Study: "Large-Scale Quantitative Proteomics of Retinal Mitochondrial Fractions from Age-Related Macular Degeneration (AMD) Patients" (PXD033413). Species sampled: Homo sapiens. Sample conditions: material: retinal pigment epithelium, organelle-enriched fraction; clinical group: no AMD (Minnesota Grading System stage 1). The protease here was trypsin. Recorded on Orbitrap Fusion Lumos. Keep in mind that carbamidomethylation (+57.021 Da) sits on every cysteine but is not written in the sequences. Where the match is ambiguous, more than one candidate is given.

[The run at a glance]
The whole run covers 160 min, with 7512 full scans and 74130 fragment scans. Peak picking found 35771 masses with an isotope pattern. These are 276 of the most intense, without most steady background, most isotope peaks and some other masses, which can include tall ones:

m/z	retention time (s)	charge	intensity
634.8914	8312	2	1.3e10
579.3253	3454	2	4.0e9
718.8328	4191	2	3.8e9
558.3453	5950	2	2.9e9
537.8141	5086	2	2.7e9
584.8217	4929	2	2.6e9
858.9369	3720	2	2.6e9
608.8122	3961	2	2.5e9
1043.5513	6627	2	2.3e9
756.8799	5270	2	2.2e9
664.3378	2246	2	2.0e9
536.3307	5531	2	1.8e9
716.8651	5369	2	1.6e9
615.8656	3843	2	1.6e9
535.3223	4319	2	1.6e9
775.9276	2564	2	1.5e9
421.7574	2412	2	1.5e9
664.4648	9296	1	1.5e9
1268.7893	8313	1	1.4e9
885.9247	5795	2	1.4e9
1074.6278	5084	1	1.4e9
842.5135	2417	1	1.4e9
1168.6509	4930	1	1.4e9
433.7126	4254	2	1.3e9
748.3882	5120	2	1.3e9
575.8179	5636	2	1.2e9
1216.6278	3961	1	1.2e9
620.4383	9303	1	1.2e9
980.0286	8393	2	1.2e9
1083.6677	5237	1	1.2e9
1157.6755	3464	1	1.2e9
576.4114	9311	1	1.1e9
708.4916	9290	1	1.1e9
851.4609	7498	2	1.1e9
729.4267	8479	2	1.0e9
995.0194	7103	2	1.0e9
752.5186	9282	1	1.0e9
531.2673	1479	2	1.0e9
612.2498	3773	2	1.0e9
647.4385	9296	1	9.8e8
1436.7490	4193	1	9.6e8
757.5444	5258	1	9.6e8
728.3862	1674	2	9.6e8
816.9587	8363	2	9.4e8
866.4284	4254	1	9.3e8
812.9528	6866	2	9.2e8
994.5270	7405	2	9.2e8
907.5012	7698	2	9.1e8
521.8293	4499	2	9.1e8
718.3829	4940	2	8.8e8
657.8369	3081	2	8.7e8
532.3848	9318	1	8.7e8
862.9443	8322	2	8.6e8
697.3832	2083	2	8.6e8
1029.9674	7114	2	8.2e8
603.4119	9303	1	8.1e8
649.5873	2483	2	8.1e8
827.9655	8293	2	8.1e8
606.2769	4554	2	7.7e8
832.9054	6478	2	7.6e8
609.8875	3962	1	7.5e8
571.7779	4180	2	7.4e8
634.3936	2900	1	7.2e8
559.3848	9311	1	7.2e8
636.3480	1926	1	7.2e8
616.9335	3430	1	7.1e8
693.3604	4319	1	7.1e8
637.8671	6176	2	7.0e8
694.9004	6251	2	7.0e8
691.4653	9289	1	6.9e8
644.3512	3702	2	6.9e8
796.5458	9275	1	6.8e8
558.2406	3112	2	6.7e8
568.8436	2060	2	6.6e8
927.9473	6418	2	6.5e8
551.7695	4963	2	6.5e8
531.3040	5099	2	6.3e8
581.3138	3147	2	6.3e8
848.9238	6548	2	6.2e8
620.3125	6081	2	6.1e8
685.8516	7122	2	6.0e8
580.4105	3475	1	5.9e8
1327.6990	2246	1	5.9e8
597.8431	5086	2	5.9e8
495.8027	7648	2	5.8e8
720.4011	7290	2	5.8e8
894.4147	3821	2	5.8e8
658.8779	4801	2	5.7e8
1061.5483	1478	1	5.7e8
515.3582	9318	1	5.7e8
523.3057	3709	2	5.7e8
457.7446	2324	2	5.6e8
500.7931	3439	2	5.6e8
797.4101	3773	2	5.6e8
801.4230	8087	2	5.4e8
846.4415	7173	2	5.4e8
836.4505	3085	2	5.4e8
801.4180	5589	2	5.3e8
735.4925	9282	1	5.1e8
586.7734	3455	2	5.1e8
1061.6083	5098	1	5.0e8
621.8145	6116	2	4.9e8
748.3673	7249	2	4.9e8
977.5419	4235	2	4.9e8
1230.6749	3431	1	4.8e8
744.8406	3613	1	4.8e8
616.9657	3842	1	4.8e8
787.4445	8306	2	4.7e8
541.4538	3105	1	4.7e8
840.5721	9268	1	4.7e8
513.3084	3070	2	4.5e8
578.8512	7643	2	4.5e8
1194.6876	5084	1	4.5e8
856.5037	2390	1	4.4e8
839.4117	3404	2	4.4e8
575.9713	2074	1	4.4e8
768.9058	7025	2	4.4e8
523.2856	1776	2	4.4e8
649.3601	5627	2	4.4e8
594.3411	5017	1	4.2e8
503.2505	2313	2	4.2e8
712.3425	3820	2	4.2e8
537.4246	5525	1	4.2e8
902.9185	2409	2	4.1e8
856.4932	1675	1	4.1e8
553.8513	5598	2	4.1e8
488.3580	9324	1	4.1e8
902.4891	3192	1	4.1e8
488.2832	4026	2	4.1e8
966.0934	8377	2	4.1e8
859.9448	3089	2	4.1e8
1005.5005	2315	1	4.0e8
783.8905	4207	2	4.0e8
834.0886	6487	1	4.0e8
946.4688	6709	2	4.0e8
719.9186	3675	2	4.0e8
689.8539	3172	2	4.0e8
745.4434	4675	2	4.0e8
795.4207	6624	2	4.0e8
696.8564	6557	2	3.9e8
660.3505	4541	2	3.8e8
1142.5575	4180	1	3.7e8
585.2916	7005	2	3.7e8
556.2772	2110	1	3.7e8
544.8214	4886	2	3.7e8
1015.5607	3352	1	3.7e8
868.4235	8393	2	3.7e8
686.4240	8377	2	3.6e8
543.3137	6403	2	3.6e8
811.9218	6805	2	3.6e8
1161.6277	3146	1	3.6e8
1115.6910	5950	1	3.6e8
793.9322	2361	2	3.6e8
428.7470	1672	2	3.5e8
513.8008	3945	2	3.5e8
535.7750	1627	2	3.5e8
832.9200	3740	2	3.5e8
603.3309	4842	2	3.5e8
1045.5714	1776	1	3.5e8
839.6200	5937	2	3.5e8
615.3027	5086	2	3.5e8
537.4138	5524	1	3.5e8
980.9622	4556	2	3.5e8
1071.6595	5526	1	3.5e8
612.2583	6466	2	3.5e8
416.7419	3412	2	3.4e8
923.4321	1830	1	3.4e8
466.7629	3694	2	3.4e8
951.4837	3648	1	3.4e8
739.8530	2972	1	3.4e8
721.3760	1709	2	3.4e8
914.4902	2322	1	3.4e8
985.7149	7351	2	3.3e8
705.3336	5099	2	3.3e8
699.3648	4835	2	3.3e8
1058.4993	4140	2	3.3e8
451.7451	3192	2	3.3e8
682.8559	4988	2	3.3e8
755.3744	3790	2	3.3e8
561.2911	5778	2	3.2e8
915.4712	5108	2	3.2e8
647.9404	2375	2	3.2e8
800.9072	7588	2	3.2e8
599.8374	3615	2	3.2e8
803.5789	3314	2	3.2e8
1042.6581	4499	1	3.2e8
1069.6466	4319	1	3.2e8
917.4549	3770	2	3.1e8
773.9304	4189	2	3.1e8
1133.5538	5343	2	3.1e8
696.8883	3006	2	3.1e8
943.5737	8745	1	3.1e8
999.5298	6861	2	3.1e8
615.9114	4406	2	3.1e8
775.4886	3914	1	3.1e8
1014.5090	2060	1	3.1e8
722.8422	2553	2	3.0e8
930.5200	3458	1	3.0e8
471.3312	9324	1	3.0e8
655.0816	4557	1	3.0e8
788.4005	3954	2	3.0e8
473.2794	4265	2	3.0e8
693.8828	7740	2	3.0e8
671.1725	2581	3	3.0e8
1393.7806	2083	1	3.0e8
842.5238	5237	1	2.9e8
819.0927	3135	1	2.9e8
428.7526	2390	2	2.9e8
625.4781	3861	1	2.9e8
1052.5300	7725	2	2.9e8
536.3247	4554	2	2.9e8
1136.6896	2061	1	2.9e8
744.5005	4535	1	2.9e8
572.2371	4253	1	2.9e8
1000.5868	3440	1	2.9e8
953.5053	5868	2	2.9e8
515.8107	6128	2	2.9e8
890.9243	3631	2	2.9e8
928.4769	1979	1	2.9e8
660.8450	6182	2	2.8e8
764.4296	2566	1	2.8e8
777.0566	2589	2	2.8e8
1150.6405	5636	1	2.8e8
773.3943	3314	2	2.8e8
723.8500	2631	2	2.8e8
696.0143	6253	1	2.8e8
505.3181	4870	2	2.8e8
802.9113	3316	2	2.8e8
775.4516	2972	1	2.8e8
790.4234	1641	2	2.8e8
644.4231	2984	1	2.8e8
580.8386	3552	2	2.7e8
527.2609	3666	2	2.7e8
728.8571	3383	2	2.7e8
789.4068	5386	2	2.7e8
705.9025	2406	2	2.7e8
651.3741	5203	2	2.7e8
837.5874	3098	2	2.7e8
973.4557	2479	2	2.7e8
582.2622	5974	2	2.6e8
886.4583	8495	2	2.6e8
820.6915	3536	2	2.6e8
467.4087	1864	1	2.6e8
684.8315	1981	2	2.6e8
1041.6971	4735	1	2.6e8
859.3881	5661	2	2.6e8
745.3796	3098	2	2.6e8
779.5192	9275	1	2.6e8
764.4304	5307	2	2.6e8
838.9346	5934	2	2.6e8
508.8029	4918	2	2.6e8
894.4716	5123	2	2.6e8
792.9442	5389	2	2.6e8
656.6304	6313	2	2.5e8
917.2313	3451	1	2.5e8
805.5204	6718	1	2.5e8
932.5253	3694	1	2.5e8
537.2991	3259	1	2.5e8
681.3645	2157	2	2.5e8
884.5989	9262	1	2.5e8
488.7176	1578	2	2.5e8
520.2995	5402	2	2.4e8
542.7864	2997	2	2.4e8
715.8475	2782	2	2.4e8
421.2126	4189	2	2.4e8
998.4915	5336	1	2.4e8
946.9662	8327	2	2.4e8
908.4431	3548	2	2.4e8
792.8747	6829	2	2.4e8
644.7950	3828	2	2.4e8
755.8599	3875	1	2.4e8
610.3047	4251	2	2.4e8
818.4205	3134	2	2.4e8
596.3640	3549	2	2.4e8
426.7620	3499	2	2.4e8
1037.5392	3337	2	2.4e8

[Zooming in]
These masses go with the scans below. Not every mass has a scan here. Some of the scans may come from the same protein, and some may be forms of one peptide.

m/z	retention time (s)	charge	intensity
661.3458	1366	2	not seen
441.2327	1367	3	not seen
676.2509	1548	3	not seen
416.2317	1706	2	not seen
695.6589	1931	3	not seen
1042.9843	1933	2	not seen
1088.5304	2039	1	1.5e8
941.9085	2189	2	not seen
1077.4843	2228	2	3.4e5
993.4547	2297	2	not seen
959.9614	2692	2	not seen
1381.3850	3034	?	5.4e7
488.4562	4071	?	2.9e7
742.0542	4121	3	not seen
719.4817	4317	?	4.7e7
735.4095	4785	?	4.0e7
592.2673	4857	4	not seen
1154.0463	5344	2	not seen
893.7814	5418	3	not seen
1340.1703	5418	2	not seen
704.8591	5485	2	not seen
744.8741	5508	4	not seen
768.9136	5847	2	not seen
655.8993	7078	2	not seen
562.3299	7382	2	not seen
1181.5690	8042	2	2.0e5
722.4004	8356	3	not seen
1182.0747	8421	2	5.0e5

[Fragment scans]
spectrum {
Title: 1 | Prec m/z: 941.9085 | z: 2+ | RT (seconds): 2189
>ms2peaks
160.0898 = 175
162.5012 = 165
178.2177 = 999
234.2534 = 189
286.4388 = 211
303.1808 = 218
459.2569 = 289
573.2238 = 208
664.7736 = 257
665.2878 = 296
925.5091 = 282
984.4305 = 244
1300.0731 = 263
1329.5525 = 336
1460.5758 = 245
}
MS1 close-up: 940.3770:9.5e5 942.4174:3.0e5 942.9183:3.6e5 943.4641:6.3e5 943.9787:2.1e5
Proposed peptide: REGPVGGESDSEEMFEK
Certainty: low
Protein: Microtubule cross-linking factor 1 (MTCL1, Q9Y4B5), if the peptide is right
Peak identities:
  984.4305 b10
  1329.5525 b13
  665.2878 b13(2+)
  1460.5758 b14

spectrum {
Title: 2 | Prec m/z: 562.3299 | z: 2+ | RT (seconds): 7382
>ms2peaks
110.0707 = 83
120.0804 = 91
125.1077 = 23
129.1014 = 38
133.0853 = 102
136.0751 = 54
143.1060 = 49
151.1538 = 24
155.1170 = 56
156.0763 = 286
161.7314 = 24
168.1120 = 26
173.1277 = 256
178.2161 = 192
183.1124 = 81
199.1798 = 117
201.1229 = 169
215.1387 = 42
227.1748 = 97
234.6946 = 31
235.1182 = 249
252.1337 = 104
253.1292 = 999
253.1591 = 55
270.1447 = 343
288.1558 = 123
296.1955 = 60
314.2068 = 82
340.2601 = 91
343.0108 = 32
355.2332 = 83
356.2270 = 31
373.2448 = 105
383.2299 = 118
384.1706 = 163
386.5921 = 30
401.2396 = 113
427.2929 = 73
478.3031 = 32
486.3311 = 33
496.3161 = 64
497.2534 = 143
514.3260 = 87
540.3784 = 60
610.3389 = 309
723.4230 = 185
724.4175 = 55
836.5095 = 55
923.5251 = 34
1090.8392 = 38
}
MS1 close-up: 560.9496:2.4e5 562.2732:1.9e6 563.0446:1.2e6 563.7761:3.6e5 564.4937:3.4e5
Proposed peptide: TVIIKGFMSK
Certainty: high
Protein: Dynein axonemal heavy chain 5 (DNAH5, Q8TE73)
Peak identities:
  923.5251 y8
  201.1229 b2
  314.2068 b3
  427.2929 b4
  129.1014 y1-H2O
  183.1124 b2-H2O
  296.1955 b3-H2O
  173.1277 a2
  120.0804 immonium F

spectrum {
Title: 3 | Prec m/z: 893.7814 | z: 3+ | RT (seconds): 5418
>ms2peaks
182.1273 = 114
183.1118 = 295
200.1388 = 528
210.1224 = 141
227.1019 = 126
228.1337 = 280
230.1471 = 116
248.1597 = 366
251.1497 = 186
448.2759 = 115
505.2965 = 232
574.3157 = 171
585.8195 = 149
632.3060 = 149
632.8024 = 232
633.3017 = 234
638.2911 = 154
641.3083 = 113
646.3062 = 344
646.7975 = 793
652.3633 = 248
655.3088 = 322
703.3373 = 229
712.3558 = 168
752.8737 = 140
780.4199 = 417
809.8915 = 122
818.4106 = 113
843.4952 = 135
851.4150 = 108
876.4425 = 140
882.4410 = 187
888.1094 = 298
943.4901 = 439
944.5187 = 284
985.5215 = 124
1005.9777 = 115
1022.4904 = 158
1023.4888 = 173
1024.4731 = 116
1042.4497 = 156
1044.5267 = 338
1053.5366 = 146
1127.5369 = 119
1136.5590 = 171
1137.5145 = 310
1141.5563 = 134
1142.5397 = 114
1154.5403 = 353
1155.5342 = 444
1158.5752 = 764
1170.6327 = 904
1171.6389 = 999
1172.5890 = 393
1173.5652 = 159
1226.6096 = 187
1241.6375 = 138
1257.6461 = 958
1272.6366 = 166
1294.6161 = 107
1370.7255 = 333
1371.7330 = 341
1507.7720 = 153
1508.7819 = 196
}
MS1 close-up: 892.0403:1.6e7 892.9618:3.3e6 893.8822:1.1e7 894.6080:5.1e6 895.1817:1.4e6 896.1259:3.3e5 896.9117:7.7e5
Proposed peptide: QVMNTHFNSLHIVNTYGAFGSITK
Certainty: very high
Protein: Lipase maturation factor 1 (LMF1, Q96S06)
Peak identities:
  248.1597 y2
  448.2759 y4
  505.2965 y5
  652.3633 y6
  780.4199 y8
  943.4901 y9
  1044.5267 y10
  1158.5752 y11
  1257.6461 y12
  1370.7255 y13
  1507.7720 y14
  1053.5366 y19(2+)
  1226.6096 y22(2+)
  228.1337 b2
  655.3088 b11(2+)
  818.4106 b14(2+)
  230.1471 y2-H2O
  1141.5563 y11-NH3
  210.1224 b2-H2O
  1042.4497 b9-NH3
  1154.5403 b10-H2O
  1155.5342 b10-NH3
  646.3062 b11-H2O(2+)
  646.7975 b11-NH3(2+)
  703.3373 b12-NH3(2+)
  752.8737 b13-NH3(2+)
  809.8915 b14-NH3(2+)
  1005.9777 b18-NH3(2+)
  200.1388 a2
  888.1094 parent-NH3(3+)
  251.1497 LH internal
  1371.7330 y13 iso1
  1508.7819 y14 iso1

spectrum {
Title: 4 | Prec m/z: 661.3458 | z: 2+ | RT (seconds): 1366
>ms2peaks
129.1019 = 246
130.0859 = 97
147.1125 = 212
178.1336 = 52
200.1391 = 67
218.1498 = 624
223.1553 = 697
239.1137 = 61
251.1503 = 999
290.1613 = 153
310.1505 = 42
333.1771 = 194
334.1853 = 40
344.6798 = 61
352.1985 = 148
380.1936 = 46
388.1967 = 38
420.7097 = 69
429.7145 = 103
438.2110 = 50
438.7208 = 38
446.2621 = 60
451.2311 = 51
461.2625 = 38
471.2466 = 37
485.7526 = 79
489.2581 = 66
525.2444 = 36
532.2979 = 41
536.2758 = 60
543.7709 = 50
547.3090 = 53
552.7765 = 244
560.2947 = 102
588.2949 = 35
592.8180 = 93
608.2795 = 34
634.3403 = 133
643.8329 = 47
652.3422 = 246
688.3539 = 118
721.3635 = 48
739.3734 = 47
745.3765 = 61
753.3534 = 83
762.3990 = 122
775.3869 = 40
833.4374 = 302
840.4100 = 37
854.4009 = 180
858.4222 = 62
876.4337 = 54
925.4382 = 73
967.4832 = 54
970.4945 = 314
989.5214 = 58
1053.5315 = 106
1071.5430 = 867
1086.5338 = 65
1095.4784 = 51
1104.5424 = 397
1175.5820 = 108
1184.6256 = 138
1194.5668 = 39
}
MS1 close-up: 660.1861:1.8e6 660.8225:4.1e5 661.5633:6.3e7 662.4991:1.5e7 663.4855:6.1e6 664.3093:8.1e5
Proposed peptide: HLTHAQSTLDAK
Certainty: very high
Protein: 3-beta-hydroxysteroid-Delta(8),Delta(7)-isomerase (EBP, Q15125)
Peak identities:
  147.1125 y1
  218.1498 y2
  333.1771 y3
  446.2621 y4
  547.3090 y5
  634.3403 y6
  762.3990 y7
  833.4374 y8
  970.4945 y9
  485.7526 y9(2+)
  1071.5430 y10
  536.2758 y10(2+)
  1184.6256 y11
  592.8180 y11(2+)
  251.1503 b2
  352.1985 b3
  489.2581 b4
  560.2947 b5
  688.3539 b6
  344.6798 b6(2+)
  775.3869 b7
  388.1967 b7(2+)
  876.4337 b8
  438.7208 b8(2+)
  989.5214 b9
  1104.5424 b10
  552.7765 b10(2+)
  1175.5820 b11
  588.2949 b11(2+)
  129.1019 y1-H2O
  130.0859 y1-NH3
  200.1391 y2-H2O
  745.3765 y7-NH3
  1053.5315 y10-H2O
  334.1853 b3-H2O
  471.2466 b4-H2O
  858.4222 b8-H2O
  429.7145 b8-H2O(2+)
  1086.5338 b10-H2O
  543.7709 b10-H2O(2+)
  223.1553 a2
  461.2625 a4
  532.2979 a5
  652.3422 parent-H2O(2+)
  239.1137 TH internal
  310.1505 THA internal
  438.2110 THAQ internal

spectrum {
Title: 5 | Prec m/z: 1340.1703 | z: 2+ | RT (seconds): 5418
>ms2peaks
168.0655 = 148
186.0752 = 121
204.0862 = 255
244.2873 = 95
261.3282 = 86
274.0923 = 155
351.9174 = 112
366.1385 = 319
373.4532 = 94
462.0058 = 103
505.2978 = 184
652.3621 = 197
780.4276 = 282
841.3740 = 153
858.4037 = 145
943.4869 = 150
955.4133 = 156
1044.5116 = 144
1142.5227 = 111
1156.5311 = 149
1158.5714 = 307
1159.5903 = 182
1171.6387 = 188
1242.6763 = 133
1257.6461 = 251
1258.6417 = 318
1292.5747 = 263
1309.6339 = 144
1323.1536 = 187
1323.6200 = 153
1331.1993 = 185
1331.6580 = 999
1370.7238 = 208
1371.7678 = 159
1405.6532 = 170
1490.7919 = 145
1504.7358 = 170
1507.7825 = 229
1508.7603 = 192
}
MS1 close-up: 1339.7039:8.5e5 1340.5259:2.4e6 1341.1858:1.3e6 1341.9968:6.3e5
The same neutral mass as scan 3, at another charge and at about the same time. Recurring here: that scan's y5, y6, y8, y9, y11, y12, y13 and y14.
Proposed peptide: QVMNTHFNSLHIVNTYGAFGSITK
Certainty: high
Protein: Lipase maturation factor 1 (LMF1, Q96S06)
Peak identities:
  505.2978 y5
  652.3621 y6
  780.4276 y8
  943.4869 y9
  1158.5714 y11
  1257.6461 y12
  1370.7238 y13
  1507.7825 y14
  858.4037 b7
  1309.6339 b11
  1490.7919 y14-NH3
  841.3740 b7-NH3
  955.4133 b8-NH3
  1292.5747 b11-NH3
  1405.6532 b12-NH3
  1504.7358 b13-NH3
  1331.6580 parent-NH3(2+)
  1258.6417 y12 iso1

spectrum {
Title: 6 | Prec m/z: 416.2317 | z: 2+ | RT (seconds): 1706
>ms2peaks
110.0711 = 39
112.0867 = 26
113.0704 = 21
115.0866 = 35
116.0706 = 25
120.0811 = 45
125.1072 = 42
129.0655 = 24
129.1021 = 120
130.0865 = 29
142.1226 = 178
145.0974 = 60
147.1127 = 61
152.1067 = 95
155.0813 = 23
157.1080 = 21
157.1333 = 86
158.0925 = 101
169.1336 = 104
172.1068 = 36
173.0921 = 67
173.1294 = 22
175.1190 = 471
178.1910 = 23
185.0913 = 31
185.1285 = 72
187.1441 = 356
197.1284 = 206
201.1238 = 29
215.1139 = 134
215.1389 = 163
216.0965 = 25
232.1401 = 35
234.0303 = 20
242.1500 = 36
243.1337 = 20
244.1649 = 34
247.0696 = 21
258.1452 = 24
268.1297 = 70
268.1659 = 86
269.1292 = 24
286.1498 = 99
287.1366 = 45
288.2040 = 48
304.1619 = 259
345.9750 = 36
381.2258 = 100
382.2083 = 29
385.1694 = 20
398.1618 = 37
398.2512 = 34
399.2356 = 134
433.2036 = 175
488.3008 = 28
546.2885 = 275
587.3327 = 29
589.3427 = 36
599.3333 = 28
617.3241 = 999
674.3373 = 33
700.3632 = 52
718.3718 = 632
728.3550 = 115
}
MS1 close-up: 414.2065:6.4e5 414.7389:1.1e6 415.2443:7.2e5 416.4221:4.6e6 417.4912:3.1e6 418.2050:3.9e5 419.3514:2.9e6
Proposed peptide: LTALEER
Certainty: low
Also possible: ITALEER (low)
These differ only by I and L, which have the same mass.
Protein: Spectrin beta chain, non-erythrocytic 2 (SPTBN2, O15020) (or a close relative)
Peak identities, taking the likeliest candidate:
  175.1190 y1
  304.1619 y2
  433.2036 y3
  546.2885 y4
  617.3241 y5
  718.3718 y6
  215.1389 b2
  157.1080 y1-H2O
  158.0925 y1-NH3
  286.1498 y2-H2O
  287.1366 y2-NH3
  700.3632 y6-H2O
  197.1284 b2-H2O
  268.1659 b3-H2O
  187.1441 a2
  145.0974 TA-CO internal
  155.0813 TA-H2O internal
  157.1333 AL-CO internal
  173.0921 TA internal
  185.1285 AL internal
  243.1337 LE internal
  112.0867 immonium R-NH3

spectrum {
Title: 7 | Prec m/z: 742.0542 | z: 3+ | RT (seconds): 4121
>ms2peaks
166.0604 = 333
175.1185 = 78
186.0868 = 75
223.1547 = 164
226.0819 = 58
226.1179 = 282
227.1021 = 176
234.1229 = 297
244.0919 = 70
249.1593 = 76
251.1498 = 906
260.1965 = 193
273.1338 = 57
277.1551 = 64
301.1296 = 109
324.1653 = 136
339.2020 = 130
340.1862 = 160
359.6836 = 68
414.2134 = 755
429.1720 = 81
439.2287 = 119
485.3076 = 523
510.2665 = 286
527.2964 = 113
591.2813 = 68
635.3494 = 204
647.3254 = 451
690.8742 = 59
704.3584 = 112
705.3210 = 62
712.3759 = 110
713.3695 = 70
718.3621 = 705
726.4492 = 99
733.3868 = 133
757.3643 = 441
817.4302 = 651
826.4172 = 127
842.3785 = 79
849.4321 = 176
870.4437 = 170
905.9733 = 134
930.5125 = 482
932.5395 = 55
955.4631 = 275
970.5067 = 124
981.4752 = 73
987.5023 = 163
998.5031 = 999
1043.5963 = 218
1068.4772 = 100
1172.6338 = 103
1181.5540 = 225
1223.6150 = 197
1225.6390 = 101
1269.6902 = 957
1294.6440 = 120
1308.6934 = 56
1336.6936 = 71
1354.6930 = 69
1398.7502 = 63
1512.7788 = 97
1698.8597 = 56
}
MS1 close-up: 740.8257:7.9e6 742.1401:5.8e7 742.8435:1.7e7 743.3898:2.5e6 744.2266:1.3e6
Proposed peptide: IHYIGQNEPELLVAHAYTR
Certainty: very high
Protein: Heme oxygenase 2 (HMOX2, P30519)
Peak identities:
  175.1185 y1
  439.2287 y3
  510.2665 y4
  647.3254 y5
  324.1653 y5(2+)
  718.3621 y6
  359.6836 y6(2+)
  817.4302 y7
  930.5125 y8
  1043.5963 y9
  1172.6338 y10
  1269.6902 y11
  635.3494 y11(2+)
  1512.7788 y13
  849.4321 y15(2+)
  905.9733 y16(2+)
  987.5023 y17(2+)
  251.1498 b2
  414.2134 b3
  527.2964 b4
  712.3759 b6
  826.4172 b7
  955.4631 b8
  1181.5540 b10
  591.2813 b10(2+)
  1294.6440 b11
  704.3584 b12(2+)
  223.1547 a2
  186.0868 GQ internal
  226.0819 NE-H2O internal
  227.1021 EP internal
  244.0919 NE internal
  249.1593 YI-CO internal
  273.1338 HY-CO internal
  277.1551 YI internal
  301.1296 HY internal
  340.1862 PEL internal
  429.1720 GQNE internal
Another precursor seems to contribute: RWEVADLQPQLK (2+), giving y2 260.1965, y4 485.3076, y6 726.4492, b6 757.3643, b7 870.4437, b8 998.5031, b10 1223.6150, b11 1336.6936

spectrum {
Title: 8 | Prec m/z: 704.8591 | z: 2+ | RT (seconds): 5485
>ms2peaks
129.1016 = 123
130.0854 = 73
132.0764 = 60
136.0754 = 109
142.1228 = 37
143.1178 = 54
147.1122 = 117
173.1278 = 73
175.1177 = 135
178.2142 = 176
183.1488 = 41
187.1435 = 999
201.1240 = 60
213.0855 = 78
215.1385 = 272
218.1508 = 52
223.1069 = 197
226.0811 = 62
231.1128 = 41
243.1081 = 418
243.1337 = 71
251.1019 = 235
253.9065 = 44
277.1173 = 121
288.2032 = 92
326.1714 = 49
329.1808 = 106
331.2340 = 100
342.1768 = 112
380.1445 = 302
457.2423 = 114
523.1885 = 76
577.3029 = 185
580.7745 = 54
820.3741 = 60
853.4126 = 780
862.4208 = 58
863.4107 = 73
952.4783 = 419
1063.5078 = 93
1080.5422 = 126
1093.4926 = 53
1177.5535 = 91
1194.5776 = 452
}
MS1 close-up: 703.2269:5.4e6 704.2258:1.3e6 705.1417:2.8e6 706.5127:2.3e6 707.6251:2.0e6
Proposed peptide: TINQVFEMDIAK
Certainty: very high
Protein: TBC1 domain family member 1 (TBC1D1, Q86TI0)
Peak identities:
  147.1122 y1
  218.1508 y2
  331.2340 y3
  577.3029 y5
  853.4126 y7
  952.4783 y8
  1080.5422 y9
  1194.5776 y10
  215.1385 b2
  329.1808 b3
  457.2423 b4
  129.1016 y1-H2O
  130.0854 y1-NH3
  201.1240 y2-NH3
  1063.5078 y9-NH3
  1177.5535 y10-NH3
  187.1435 a2
  243.1081 NQ internal
  277.1173 FE internal
  342.1768 NQV internal
  523.1885 FEMD internal

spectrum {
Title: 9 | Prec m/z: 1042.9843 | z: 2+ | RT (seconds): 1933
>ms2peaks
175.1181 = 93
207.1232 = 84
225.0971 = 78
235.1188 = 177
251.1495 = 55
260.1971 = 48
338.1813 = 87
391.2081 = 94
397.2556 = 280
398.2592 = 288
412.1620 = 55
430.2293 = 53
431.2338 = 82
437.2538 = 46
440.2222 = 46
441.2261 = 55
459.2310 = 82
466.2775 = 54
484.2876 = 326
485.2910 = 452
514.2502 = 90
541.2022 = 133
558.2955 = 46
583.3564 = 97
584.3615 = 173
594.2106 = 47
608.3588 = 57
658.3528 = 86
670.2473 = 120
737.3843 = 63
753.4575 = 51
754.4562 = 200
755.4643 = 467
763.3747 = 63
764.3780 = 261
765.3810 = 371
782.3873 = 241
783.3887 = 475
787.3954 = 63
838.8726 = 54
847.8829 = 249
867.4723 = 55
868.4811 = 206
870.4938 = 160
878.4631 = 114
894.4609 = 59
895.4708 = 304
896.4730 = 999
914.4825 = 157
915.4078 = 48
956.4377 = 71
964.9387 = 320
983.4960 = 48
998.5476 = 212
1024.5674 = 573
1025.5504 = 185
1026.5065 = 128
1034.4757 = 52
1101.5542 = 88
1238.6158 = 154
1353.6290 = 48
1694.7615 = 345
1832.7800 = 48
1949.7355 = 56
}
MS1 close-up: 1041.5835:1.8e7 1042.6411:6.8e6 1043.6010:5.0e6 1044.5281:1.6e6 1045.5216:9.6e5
Proposed peptide: GVPHPEDDHSQVEGPESLR
Certainty: high
Protein: Pyridoxal-dependent decarboxylase domain-containing protein 1 (PDXDC1, Q6P996)
Peak identities:
  175.1181 y1
  658.3528 y6
  787.3954 y7
  1101.5542 y10
  1238.6158 y11
  1353.6290 y12
  1694.7615 y15
  847.8829 y15(2+)
  964.9387 y17(2+)
  391.2081 b4
  838.8726 y15-H2O(2+)
  956.4377 y17-NH3(2+)
  1034.4757 parent-NH3(2+)

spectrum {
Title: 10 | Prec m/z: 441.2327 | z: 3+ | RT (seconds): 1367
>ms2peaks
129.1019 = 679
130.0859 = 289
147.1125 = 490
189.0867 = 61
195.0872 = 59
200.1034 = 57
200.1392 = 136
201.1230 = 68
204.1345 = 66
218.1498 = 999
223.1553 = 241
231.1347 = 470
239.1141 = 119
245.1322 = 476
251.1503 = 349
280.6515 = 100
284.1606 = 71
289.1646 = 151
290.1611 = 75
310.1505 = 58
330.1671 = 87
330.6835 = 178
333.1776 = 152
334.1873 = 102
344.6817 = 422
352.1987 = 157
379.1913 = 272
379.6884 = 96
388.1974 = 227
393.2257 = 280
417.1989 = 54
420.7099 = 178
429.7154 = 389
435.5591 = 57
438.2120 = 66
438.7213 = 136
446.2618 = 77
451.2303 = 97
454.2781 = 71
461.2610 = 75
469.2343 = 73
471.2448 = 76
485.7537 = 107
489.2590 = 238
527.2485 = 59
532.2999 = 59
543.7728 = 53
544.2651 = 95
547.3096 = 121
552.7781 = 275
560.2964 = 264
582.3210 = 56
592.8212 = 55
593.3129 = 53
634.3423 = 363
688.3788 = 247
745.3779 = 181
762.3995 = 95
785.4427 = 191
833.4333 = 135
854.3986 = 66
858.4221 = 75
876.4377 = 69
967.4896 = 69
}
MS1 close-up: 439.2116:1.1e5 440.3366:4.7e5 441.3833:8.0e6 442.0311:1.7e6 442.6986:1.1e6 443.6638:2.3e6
Same neutral mass as scan 4, at another charge and at about the same time. The peaks in common include scan 4's y3, y4, y5, y6, y7, y8, y9(2+) and y11(2+).
Proposed peptide: HLTHAQSTLDAK
Certainty: very high
Protein: 3-beta-hydroxysteroid-Delta(8),Delta(7)-isomerase (EBP, Q15125)
Peak identities:
  147.1125 y1
  218.1498 y2
  333.1776 y3
  446.2618 y4
  547.3096 y5
  634.3423 y6
  762.3995 y7
  833.4333 y8
  485.7537 y9(2+)
  592.8212 y11(2+)
  251.1503 b2
  352.1987 b3
  489.2590 b4
  245.1322 b4(2+)
  560.2964 b5
  280.6515 b5(2+)
  344.6817 b6(2+)
  388.1974 b7(2+)
  876.4377 b8
  438.7213 b8(2+)
  552.7781 b10(2+)
  129.1019 y1-H2O
  130.0859 y1-NH3
  200.1392 y2-H2O
  201.1230 y2-NH3
  745.3779 y7-NH3
  334.1873 b3-H2O
  471.2448 b4-H2O
  379.1913 b7-H2O(2+)
  379.6884 b7-NH3(2+)
  858.4221 b8-H2O
  429.7154 b8-H2O(2+)
  543.7728 b10-H2O(2+)
  544.2651 b10-NH3(2+)
  223.1553 a2
  461.2610 a4
  532.2999 a5
  435.5591 parent-NH3(3+)
  189.0867 ST internal
  200.1034 AQ internal
  239.1141 TH internal
  310.1505 THA internal
  330.1671 TLD internal
  417.1989 STLD internal
  438.2120 THAQ internal

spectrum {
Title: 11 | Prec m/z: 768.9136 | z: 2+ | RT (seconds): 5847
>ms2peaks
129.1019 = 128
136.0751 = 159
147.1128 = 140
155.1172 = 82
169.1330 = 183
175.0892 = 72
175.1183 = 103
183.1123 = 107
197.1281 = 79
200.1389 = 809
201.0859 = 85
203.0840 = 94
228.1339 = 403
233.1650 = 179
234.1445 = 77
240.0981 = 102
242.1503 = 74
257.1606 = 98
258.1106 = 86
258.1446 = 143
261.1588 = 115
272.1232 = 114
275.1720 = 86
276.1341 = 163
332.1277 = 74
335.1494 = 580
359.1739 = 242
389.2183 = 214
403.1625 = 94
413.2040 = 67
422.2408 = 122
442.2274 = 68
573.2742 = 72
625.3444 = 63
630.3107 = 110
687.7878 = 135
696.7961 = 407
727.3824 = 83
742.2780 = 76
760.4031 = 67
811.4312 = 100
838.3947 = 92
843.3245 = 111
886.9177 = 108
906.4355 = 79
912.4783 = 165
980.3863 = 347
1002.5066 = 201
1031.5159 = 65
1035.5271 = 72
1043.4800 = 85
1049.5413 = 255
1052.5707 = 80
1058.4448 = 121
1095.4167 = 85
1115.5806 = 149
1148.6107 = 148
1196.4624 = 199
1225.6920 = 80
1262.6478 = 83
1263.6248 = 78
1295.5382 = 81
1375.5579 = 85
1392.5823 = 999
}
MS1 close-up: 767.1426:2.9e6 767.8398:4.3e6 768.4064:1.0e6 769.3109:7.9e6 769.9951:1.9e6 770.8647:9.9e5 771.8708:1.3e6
Proposed peptide: LFQVHTFEIFQK
Certainty: very high
Protein: Transmembrane and coiled-coil domain-containing protein 3 (TMCO3, Q6UWJ1)
Peak identities:
  147.1128 y1
  275.1720 y2
  422.2408 y3
  811.4312 y6
  912.4783 y7
  1049.5413 y8
  1148.6107 y9
  261.1588 b2
  389.2183 b3
  625.3444 b5
  1002.5066 b8
  1115.5806 b9
  1262.6478 b10
  129.1019 y1-H2O
  257.1606 y2-H2O
  258.1446 y2-NH3
  1031.5159 y8-H2O
  233.1650 a2
  760.4031 parent-NH3(2+)
Another precursor seems to contribute: NLMAEALGIPVTDHTYEDCR (3+), giving y1 175.1183, b2 228.1339, y2 335.1494, b3 359.1739, y5 742.2780, y6 843.3245, y7 980.3863, y8 1095.4167, y9 1196.4624, y10 1295.5382, y11 1392.5823

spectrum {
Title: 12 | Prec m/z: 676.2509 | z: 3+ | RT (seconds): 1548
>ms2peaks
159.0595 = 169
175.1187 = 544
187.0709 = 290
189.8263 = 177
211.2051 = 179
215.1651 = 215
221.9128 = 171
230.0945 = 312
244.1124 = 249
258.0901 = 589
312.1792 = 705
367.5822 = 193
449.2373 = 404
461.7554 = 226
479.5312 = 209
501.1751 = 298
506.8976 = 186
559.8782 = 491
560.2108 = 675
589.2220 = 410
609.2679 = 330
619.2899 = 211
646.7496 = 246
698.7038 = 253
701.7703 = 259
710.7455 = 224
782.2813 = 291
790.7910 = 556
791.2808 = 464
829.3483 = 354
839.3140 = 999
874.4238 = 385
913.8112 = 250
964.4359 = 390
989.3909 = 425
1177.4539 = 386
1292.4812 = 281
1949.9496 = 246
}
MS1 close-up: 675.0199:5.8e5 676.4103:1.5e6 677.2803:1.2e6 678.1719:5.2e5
Proposed peptide: EGYPCQDGMCGYCHHR
Certainty: very high
Protein: Neuronal acetylcholine receptor subunit alpha-3 (CHRNA3, P32297)
Peak identities:
  175.1187 y1
  312.1792 y2
  449.2373 y3
  609.2679 y4
  829.3483 y6
  989.3909 y7
  1177.4539 y9
  589.2220 y9(2+)
  1292.4812 y10
  646.7496 y10(2+)
  790.7910 y12(2+)
  839.3140 y13(2+)
  559.8782 y13(3+)
  187.0709 b2
  701.7703 y11-H2O(2+)
  782.2813 y12-NH3(2+)
  230.0945 PC-CO internal
  258.0901 PC internal
  501.1751 PCQD internal
  560.2108 y13(3+) iso1

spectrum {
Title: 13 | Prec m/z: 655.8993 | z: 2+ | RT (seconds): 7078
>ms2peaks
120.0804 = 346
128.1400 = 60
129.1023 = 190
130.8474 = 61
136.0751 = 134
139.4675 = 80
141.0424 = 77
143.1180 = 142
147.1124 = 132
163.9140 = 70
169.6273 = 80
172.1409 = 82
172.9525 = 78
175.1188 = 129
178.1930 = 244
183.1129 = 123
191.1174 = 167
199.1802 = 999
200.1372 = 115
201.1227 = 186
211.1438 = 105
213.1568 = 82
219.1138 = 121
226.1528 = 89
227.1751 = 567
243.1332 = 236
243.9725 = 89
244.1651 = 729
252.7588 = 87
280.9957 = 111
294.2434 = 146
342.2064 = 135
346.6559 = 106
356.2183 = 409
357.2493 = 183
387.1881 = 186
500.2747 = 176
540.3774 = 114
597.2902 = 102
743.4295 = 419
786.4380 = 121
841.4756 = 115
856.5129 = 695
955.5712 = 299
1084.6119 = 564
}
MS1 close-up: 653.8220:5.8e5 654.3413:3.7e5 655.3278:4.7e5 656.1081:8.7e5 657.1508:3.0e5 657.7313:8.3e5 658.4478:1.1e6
Proposed peptide: LLEVLSGEILPK
Certainty: very high
Protein: Spectrin beta chain, non-erythrocytic 2 (SPTBN2, O15020)
Peak identities:
  147.1124 y1
  244.1651 y2
  357.2493 y3
  743.4295 y7
  856.5129 y8
  227.1751 b2
  356.2183 b3
  129.1023 y1-H2O
  226.1528 y2-H2O
  199.1802 a2
  183.1129 LS-H2O internal
  201.1227 LS internal
  211.1438 LP internal
  243.1332 LE internal
  387.1881 LSGE internal

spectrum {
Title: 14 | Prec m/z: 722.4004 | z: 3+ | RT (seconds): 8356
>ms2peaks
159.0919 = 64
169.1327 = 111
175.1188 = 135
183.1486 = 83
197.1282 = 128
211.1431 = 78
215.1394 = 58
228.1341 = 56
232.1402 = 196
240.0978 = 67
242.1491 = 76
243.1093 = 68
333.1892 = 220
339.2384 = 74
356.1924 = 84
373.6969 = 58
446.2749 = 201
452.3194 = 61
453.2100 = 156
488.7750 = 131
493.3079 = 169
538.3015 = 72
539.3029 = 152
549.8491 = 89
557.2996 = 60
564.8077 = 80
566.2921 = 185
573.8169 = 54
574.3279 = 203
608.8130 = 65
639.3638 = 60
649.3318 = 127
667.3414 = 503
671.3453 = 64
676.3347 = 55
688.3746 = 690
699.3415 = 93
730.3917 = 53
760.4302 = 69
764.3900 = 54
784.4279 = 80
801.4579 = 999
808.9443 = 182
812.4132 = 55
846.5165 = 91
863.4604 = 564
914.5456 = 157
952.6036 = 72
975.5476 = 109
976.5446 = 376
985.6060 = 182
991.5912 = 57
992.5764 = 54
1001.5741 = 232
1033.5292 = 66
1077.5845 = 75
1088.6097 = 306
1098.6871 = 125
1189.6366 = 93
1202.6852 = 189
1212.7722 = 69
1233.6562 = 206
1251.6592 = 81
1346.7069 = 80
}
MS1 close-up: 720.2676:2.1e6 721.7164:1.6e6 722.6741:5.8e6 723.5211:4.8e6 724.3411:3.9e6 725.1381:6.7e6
Proposed peptide: DSIHLTPVLTSSILNQLTGR
Certainty: very high
Protein: Serine racemase (SRR, Q9GZT4)
Peak identities:
  175.1188 y1
  232.1402 y2
  333.1892 y3
  446.2749 y4
  574.3279 y5
  688.3746 y6
  801.4579 y7
  914.5456 y8
  1001.5741 y9
  1088.6097 y10
  1189.6366 y11
  453.2100 b4
  566.2921 b5
  667.3414 b6
  764.3900 b7
  863.4604 b8
  976.5446 b9
  488.7750 b9(2+)
  1077.5845 b10
  539.3029 b10(2+)
  1251.6592 b12
  557.2996 y5-NH3
  671.3453 y6-NH3
  784.4279 y7-NH3
  649.3318 b6-H2O
  373.6969 b7-H2O(2+)
  573.8169 b11-H2O(2+)
  1233.6562 b12-H2O
  538.3015 a5
  169.1327 PV-CO internal
  197.1282 PV internal
  215.1394 LT internal
  228.1341 LN internal
  242.1491 QL internal
  243.1093 NQ internal
  356.1924 LNQ internal

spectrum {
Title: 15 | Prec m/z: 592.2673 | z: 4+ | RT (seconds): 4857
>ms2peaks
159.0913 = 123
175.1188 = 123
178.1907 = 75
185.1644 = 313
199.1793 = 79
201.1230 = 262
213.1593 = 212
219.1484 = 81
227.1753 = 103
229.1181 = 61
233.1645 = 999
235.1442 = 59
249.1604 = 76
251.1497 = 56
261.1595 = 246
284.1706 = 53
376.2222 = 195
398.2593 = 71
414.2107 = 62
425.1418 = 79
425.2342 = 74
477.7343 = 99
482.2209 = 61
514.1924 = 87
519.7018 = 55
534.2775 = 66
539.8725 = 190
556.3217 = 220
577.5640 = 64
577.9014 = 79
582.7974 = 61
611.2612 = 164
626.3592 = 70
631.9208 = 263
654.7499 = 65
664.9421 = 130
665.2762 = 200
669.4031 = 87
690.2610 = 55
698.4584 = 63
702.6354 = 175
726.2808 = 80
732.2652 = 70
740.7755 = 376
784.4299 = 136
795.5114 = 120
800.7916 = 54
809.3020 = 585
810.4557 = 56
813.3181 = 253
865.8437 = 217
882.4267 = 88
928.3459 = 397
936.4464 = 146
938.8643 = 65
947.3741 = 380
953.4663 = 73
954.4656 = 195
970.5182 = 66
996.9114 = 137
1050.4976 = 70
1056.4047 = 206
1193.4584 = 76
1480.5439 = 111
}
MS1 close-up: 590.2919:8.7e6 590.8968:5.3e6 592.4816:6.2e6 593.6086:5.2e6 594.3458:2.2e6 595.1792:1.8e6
Proposed peptide: FLLVYLHGDDHQDSDEFCR
Certainty: very high
Protein: FAS-associated factor 2 (FAF2, Q96CS3)
Peak identities:
  175.1188 y1
  482.2209 y3
  611.2612 y4
  726.2808 y5
  813.3181 y6
  928.3459 y7
  1056.4047 y8
  1193.4584 y9
  654.7499 y10(2+)
  1480.5439 y12
  740.7755 y12(2+)
  809.3020 y13(2+)
  539.8725 y13(3+)
  865.8437 y14(2+)
  577.5640 y14(3+)
  947.3741 y15(2+)
  631.9208 y15(3+)
  996.9114 y16(2+)
  664.9421 y16(3+)
  702.6354 y17(3+)
  261.1595 b2
  519.7018 y8-H2O(2+)
  732.2652 y12-NH3(2+)
  800.7916 y13-NH3(2+)
  938.8643 y15-NH3(2+)
  233.1645 a2
  185.1644 LV-CO internal
  199.1793 LL-CO internal
  213.1593 LV internal
  227.1753 LL internal
  251.1497 LH internal
  376.2222 LVY internal
  414.2107 YLH internal
  425.1418 HGDD internal
  577.9014 y14(3+) iso1
  665.2762 y16(3+) iso1

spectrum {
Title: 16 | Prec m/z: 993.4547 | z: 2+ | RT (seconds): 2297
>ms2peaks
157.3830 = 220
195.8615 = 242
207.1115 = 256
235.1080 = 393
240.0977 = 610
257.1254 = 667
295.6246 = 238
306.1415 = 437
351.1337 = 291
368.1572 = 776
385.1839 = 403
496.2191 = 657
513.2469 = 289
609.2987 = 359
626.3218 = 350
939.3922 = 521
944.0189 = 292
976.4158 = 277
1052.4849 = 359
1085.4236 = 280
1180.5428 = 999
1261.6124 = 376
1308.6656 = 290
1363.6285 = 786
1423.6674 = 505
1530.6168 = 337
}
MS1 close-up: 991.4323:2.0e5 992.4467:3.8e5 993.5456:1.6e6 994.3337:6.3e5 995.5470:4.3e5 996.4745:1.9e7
Proposed peptide: YAAEQDKGALEGSSCPFR
Certainty: high
Protein: Heme oxygenase 2 (HMOX2, P30519)
Peak identities:
  939.3922 y8
  1052.4849 y9
  1180.5428 y11
  1423.6674 y13
  235.1080 b2
  306.1415 b3
  207.1115 a2

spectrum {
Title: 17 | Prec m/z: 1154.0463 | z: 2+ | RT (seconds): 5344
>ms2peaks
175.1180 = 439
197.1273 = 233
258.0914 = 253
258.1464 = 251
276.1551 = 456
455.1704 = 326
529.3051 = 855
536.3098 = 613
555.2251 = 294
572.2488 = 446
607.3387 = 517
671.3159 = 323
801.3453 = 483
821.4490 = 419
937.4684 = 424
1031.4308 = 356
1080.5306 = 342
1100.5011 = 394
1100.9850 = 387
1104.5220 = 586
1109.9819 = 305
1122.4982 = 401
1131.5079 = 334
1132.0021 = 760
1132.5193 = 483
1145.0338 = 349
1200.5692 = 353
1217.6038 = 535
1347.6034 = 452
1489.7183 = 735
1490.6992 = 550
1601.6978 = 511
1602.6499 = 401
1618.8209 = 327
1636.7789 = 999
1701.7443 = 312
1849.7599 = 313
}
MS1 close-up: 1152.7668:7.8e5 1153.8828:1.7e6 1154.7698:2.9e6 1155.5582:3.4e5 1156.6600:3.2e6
Proposed peptide: VPCNTVFGSQHQMDVAFLEK
Certainty: very high
Protein: Pyridoxal-dependent decarboxylase domain-containing protein 1 (PDXDC1, Q6P996)
Peak identities:
  276.1551 y2
  536.3098 y4
  607.3387 y5
  821.4490 y7
  1080.5306 y9
  1217.6038 y10
  1489.7183 y13
  1636.7789 y14
  1104.5220 y19(2+)
  197.1273 b2
  572.2488 b5
  671.3159 b6
  1601.6978 b14
  801.3453 b14(2+)
  258.1464 y2-H2O
  1200.5692 y10-NH3
  555.2251 b5-NH3
  1145.0338 parent-H2O(2+)
  258.0914 PC internal

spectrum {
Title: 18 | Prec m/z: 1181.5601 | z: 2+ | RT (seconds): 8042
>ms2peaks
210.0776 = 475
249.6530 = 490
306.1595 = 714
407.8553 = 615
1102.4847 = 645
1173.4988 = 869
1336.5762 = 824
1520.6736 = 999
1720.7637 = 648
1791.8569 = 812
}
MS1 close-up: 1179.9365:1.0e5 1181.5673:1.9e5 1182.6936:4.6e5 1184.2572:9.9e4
Proposed peptide: EEAQLATVLAYALSSHCPDMR
Certainty: high
Protein: Beta-1,4-glucuronyltransferase 1 (B4GAT1, O43505)
Peak identities:
  306.1595 y2
  1102.4847 y9
  1173.4988 y10
  1336.5762 y11
  1520.6736 y13
  1791.8569 y16

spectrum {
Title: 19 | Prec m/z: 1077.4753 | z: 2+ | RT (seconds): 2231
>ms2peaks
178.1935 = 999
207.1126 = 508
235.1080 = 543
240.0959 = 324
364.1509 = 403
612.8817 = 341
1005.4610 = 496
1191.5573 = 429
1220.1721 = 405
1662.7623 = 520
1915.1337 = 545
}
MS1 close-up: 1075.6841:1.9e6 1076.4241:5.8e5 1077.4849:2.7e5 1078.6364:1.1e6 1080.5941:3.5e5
Proposed peptide: SFEQPSSEASVEDSNQADVK
Certainty: high
Protein: DmX-like protein 1 (DMXL1, Q9Y485)
Peak identities:
  1005.4610 y9
  1191.5573 y11
  1662.7623 y16
  235.1080 b2
  364.1509 b3
  207.1126 a2

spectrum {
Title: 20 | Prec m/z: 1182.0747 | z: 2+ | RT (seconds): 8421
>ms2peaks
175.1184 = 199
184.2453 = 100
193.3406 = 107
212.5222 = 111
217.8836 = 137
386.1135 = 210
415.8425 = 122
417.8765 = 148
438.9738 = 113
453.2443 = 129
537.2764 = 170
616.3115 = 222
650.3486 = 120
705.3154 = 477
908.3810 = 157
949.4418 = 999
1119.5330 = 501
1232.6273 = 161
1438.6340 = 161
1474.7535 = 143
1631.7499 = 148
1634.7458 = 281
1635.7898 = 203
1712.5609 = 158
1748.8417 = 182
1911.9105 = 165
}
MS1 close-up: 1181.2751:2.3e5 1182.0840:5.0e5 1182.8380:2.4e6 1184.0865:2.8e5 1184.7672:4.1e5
Proposed peptide: PGLGQYLCNQLGLPFPCLCR
Certainty: high
Protein: Pyridoxal-dependent decarboxylase domain-containing protein 1 (PDXDC1, Q6P996) (or a close relative)
Peak identities:
  175.1184 y1
  705.3154 y5
  949.4418 y7
  1119.5330 y9
  1232.6273 y10
  1474.7535 y12
  1634.7458 y13
  453.2443 b5
  616.3115 b6

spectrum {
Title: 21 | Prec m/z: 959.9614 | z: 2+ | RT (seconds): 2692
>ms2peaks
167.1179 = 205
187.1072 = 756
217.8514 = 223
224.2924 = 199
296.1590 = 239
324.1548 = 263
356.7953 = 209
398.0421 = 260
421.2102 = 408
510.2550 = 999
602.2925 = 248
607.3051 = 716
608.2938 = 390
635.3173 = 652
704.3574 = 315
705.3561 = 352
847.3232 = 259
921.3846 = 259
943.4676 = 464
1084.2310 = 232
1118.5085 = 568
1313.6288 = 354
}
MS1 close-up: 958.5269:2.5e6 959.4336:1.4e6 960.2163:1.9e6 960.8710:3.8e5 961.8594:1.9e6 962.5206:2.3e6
Proposed peptide: YSTLHTQSAEPPPPPEPA
Certainty: high
Protein: CD99 antigen-like protein 2 (CD99L2, Q8TCZ2)
Peak identities:
  187.1072 y2
  510.2550 y5
  607.3051 y6
  704.3574 y7
  602.2925 b5
  1118.5085 b10
  324.1548 a3
  421.2102 EPPP internal

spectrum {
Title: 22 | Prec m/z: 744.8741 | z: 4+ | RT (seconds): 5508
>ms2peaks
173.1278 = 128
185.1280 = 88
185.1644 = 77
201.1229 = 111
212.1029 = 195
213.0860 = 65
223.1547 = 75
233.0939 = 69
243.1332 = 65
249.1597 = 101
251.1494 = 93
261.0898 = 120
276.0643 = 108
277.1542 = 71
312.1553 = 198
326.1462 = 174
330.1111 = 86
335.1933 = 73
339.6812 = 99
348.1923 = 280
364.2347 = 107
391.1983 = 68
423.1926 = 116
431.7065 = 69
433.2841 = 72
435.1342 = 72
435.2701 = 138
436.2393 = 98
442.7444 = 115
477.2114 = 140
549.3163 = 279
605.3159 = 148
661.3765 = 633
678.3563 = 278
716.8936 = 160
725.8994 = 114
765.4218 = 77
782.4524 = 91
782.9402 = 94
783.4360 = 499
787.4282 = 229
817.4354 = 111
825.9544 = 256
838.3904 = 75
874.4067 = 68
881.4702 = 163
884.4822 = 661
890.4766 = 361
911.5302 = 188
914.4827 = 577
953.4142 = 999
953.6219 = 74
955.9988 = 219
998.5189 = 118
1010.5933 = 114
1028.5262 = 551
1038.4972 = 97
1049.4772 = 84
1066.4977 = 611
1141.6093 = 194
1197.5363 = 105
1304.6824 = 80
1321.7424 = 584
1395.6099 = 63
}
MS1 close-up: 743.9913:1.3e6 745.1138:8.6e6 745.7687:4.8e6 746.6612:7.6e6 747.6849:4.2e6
Proposed peptide: HILANECDLMESIEPDVVKPHLTSTK
Certainty: very high
Protein: Ras-related protein Rab-38 (RAB38, P57729)
Peak identities:
  335.1933 y3
  436.2393 y4
  783.4360 y7
  911.5302 y8
  1010.5933 y9
  1321.7424 y12
  661.3765 y12(2+)
  725.8994 y13(2+)
  825.9544 y15(2+)
  890.4766 y16(2+)
  955.9988 y17(2+)
  251.1494 b2
  364.2347 b3
  435.2701 b4
  549.3163 b5
  678.3563 b6
  339.6812 b6(2+)
  838.3904 b7
  953.4142 b8
  477.2114 b8(2+)
  1066.4977 b9
  1197.5363 b10
  765.4218 y7-H2O
  716.8936 y13-H2O(2+)
  817.4354 y15-NH3(2+)
  881.4702 y16-H2O(2+)
  1049.4772 b9-NH3
  1395.6099 b12-H2O
  223.1547 a2
  1038.4972 a9
  173.1278 SI-CO internal
  201.1229 SI internal
  213.0860 PD internal
  233.0939 ME-CO internal
  243.1332 IE internal
  261.0898 ME internal
  276.0643 CD internal
  312.1553 PDV internal
Another precursor seems to contribute: LAYINPDLALEEK (2+), giving b2 185.1280, b3 348.1923, y8 914.4827, y9 1028.5262, y10 1141.6093

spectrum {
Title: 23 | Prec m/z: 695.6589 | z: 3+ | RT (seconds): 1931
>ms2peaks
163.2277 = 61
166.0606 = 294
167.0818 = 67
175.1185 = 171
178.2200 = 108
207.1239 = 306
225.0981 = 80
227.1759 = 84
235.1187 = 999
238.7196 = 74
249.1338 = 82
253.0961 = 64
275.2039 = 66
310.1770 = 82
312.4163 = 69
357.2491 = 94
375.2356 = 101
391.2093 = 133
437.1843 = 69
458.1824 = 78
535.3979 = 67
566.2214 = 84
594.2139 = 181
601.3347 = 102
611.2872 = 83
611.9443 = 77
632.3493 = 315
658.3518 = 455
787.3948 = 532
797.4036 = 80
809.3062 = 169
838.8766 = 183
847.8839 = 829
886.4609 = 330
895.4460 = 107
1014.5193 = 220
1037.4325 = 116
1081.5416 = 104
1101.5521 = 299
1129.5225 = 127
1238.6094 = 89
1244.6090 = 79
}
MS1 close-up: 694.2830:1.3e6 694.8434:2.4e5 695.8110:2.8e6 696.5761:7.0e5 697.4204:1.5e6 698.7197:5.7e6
The same neutral mass as scan 9, at another charge and at about the same time. Shared peaks include that scan's b4, y1, y6, y7, y10, y11 and y15(2+).
Proposed peptide: GVPHPEDDHSQVEGPESLR
Certainty: very high
Protein: Pyridoxal-dependent decarboxylase domain-containing protein 1 (PDXDC1, Q6P996)
Peak identities:
  175.1185 y1
  375.2356 y3
  601.3347 y5
  658.3518 y6
  787.3948 y7
  886.4609 y8
  1014.5193 y9
  1101.5521 y10
  1238.6094 y11
  847.8839 y15(2+)
  391.2093 b4
  838.8766 y15-H2O(2+)
  207.1239 PH-CO internal
  225.0981 HS internal
  235.1187 PH internal
  594.2139 PEDDH internal

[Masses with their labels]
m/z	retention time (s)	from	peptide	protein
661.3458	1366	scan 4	HLTHAQSTLDAK	EBP
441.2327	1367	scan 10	HLTHAQSTLDAK	EBP
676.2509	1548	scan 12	EGYPCQDGMCGYCHHR	CHRNA3
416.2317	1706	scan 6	LTALEER (I or L uncertain)	SPTBN2 (or a close relative)
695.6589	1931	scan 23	GVPHPEDDHSQVEGPESLR	PDXDC1
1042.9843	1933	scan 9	GVPHPEDDHSQVEGPESLR	PDXDC1
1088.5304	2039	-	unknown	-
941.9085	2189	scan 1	REGPVGGESDSEEMFEK (uncertain)	MTCL1, if the peptide is right
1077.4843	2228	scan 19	SFEQPSSEASVEDSNQADVK	DMXL1
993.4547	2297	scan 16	YAAEQDKGALEGSSCPFR	HMOX2
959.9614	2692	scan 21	YSTLHTQSAEPPPPPEPA	CD99L2
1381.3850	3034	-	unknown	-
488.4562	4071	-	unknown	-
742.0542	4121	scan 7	IHYIGQNEPELLVAHAYTR	HMOX2
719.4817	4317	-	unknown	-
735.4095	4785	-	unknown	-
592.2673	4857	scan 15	FLLVYLHGDDHQDSDEFCR	FAF2
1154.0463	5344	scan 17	VPCNTVFGSQHQMDVAFLEK	PDXDC1
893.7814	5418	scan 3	QVMNTHFNSLHIVNTYGAFGSITK	LMF1
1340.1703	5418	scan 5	QVMNTHFNSLHIVNTYGAFGSITK	LMF1
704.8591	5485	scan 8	TINQVFEMDIAK	TBC1D1
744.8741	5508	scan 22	HILANECDLMESIEPDVVKPHLTSTK	RAB38
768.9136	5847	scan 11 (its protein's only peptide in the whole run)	LFQVHTFEIFQK	TMCO3 (rests on one peptide)
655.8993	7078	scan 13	LLEVLSGEILPK	SPTBN2
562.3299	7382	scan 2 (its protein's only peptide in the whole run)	TVIIKGFMSK	DNAH5 (rests on one peptide)
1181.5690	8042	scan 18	EEAQLATVLAYALSSHCPDMR	B4GAT1
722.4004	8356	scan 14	DSIHLTPVLTSSILNQLTGR	SRR
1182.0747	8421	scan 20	PGLGQYLCNQLGLPFPCLCR	PDXDC1 (or a close relative)

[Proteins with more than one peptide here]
- Scans 6 and 13: 2 peptides of Spectrin beta chain, non-erythrocytic 2 (SPTBN2, O15020). These scans cover residues 94-105 and 2075-2081 of its 2390 residues. 1 of the peptides could also come from a close relative.
- Scans 7 and 16: 2 peptides of Heme oxygenase 2 (HMOX2, P30519). These scans cover residues 138-156 and 268-285 of its 316 residues.
- Scans 9, 17, 20 and 23: 3 peptides of Pyridoxal-dependent decarboxylase domain-containing protein 1 (PDXDC1, Q6P996). These scans cover residues 184-223 and 770-788 of its 788 residues. 1 of the peptides could also come from a close relative.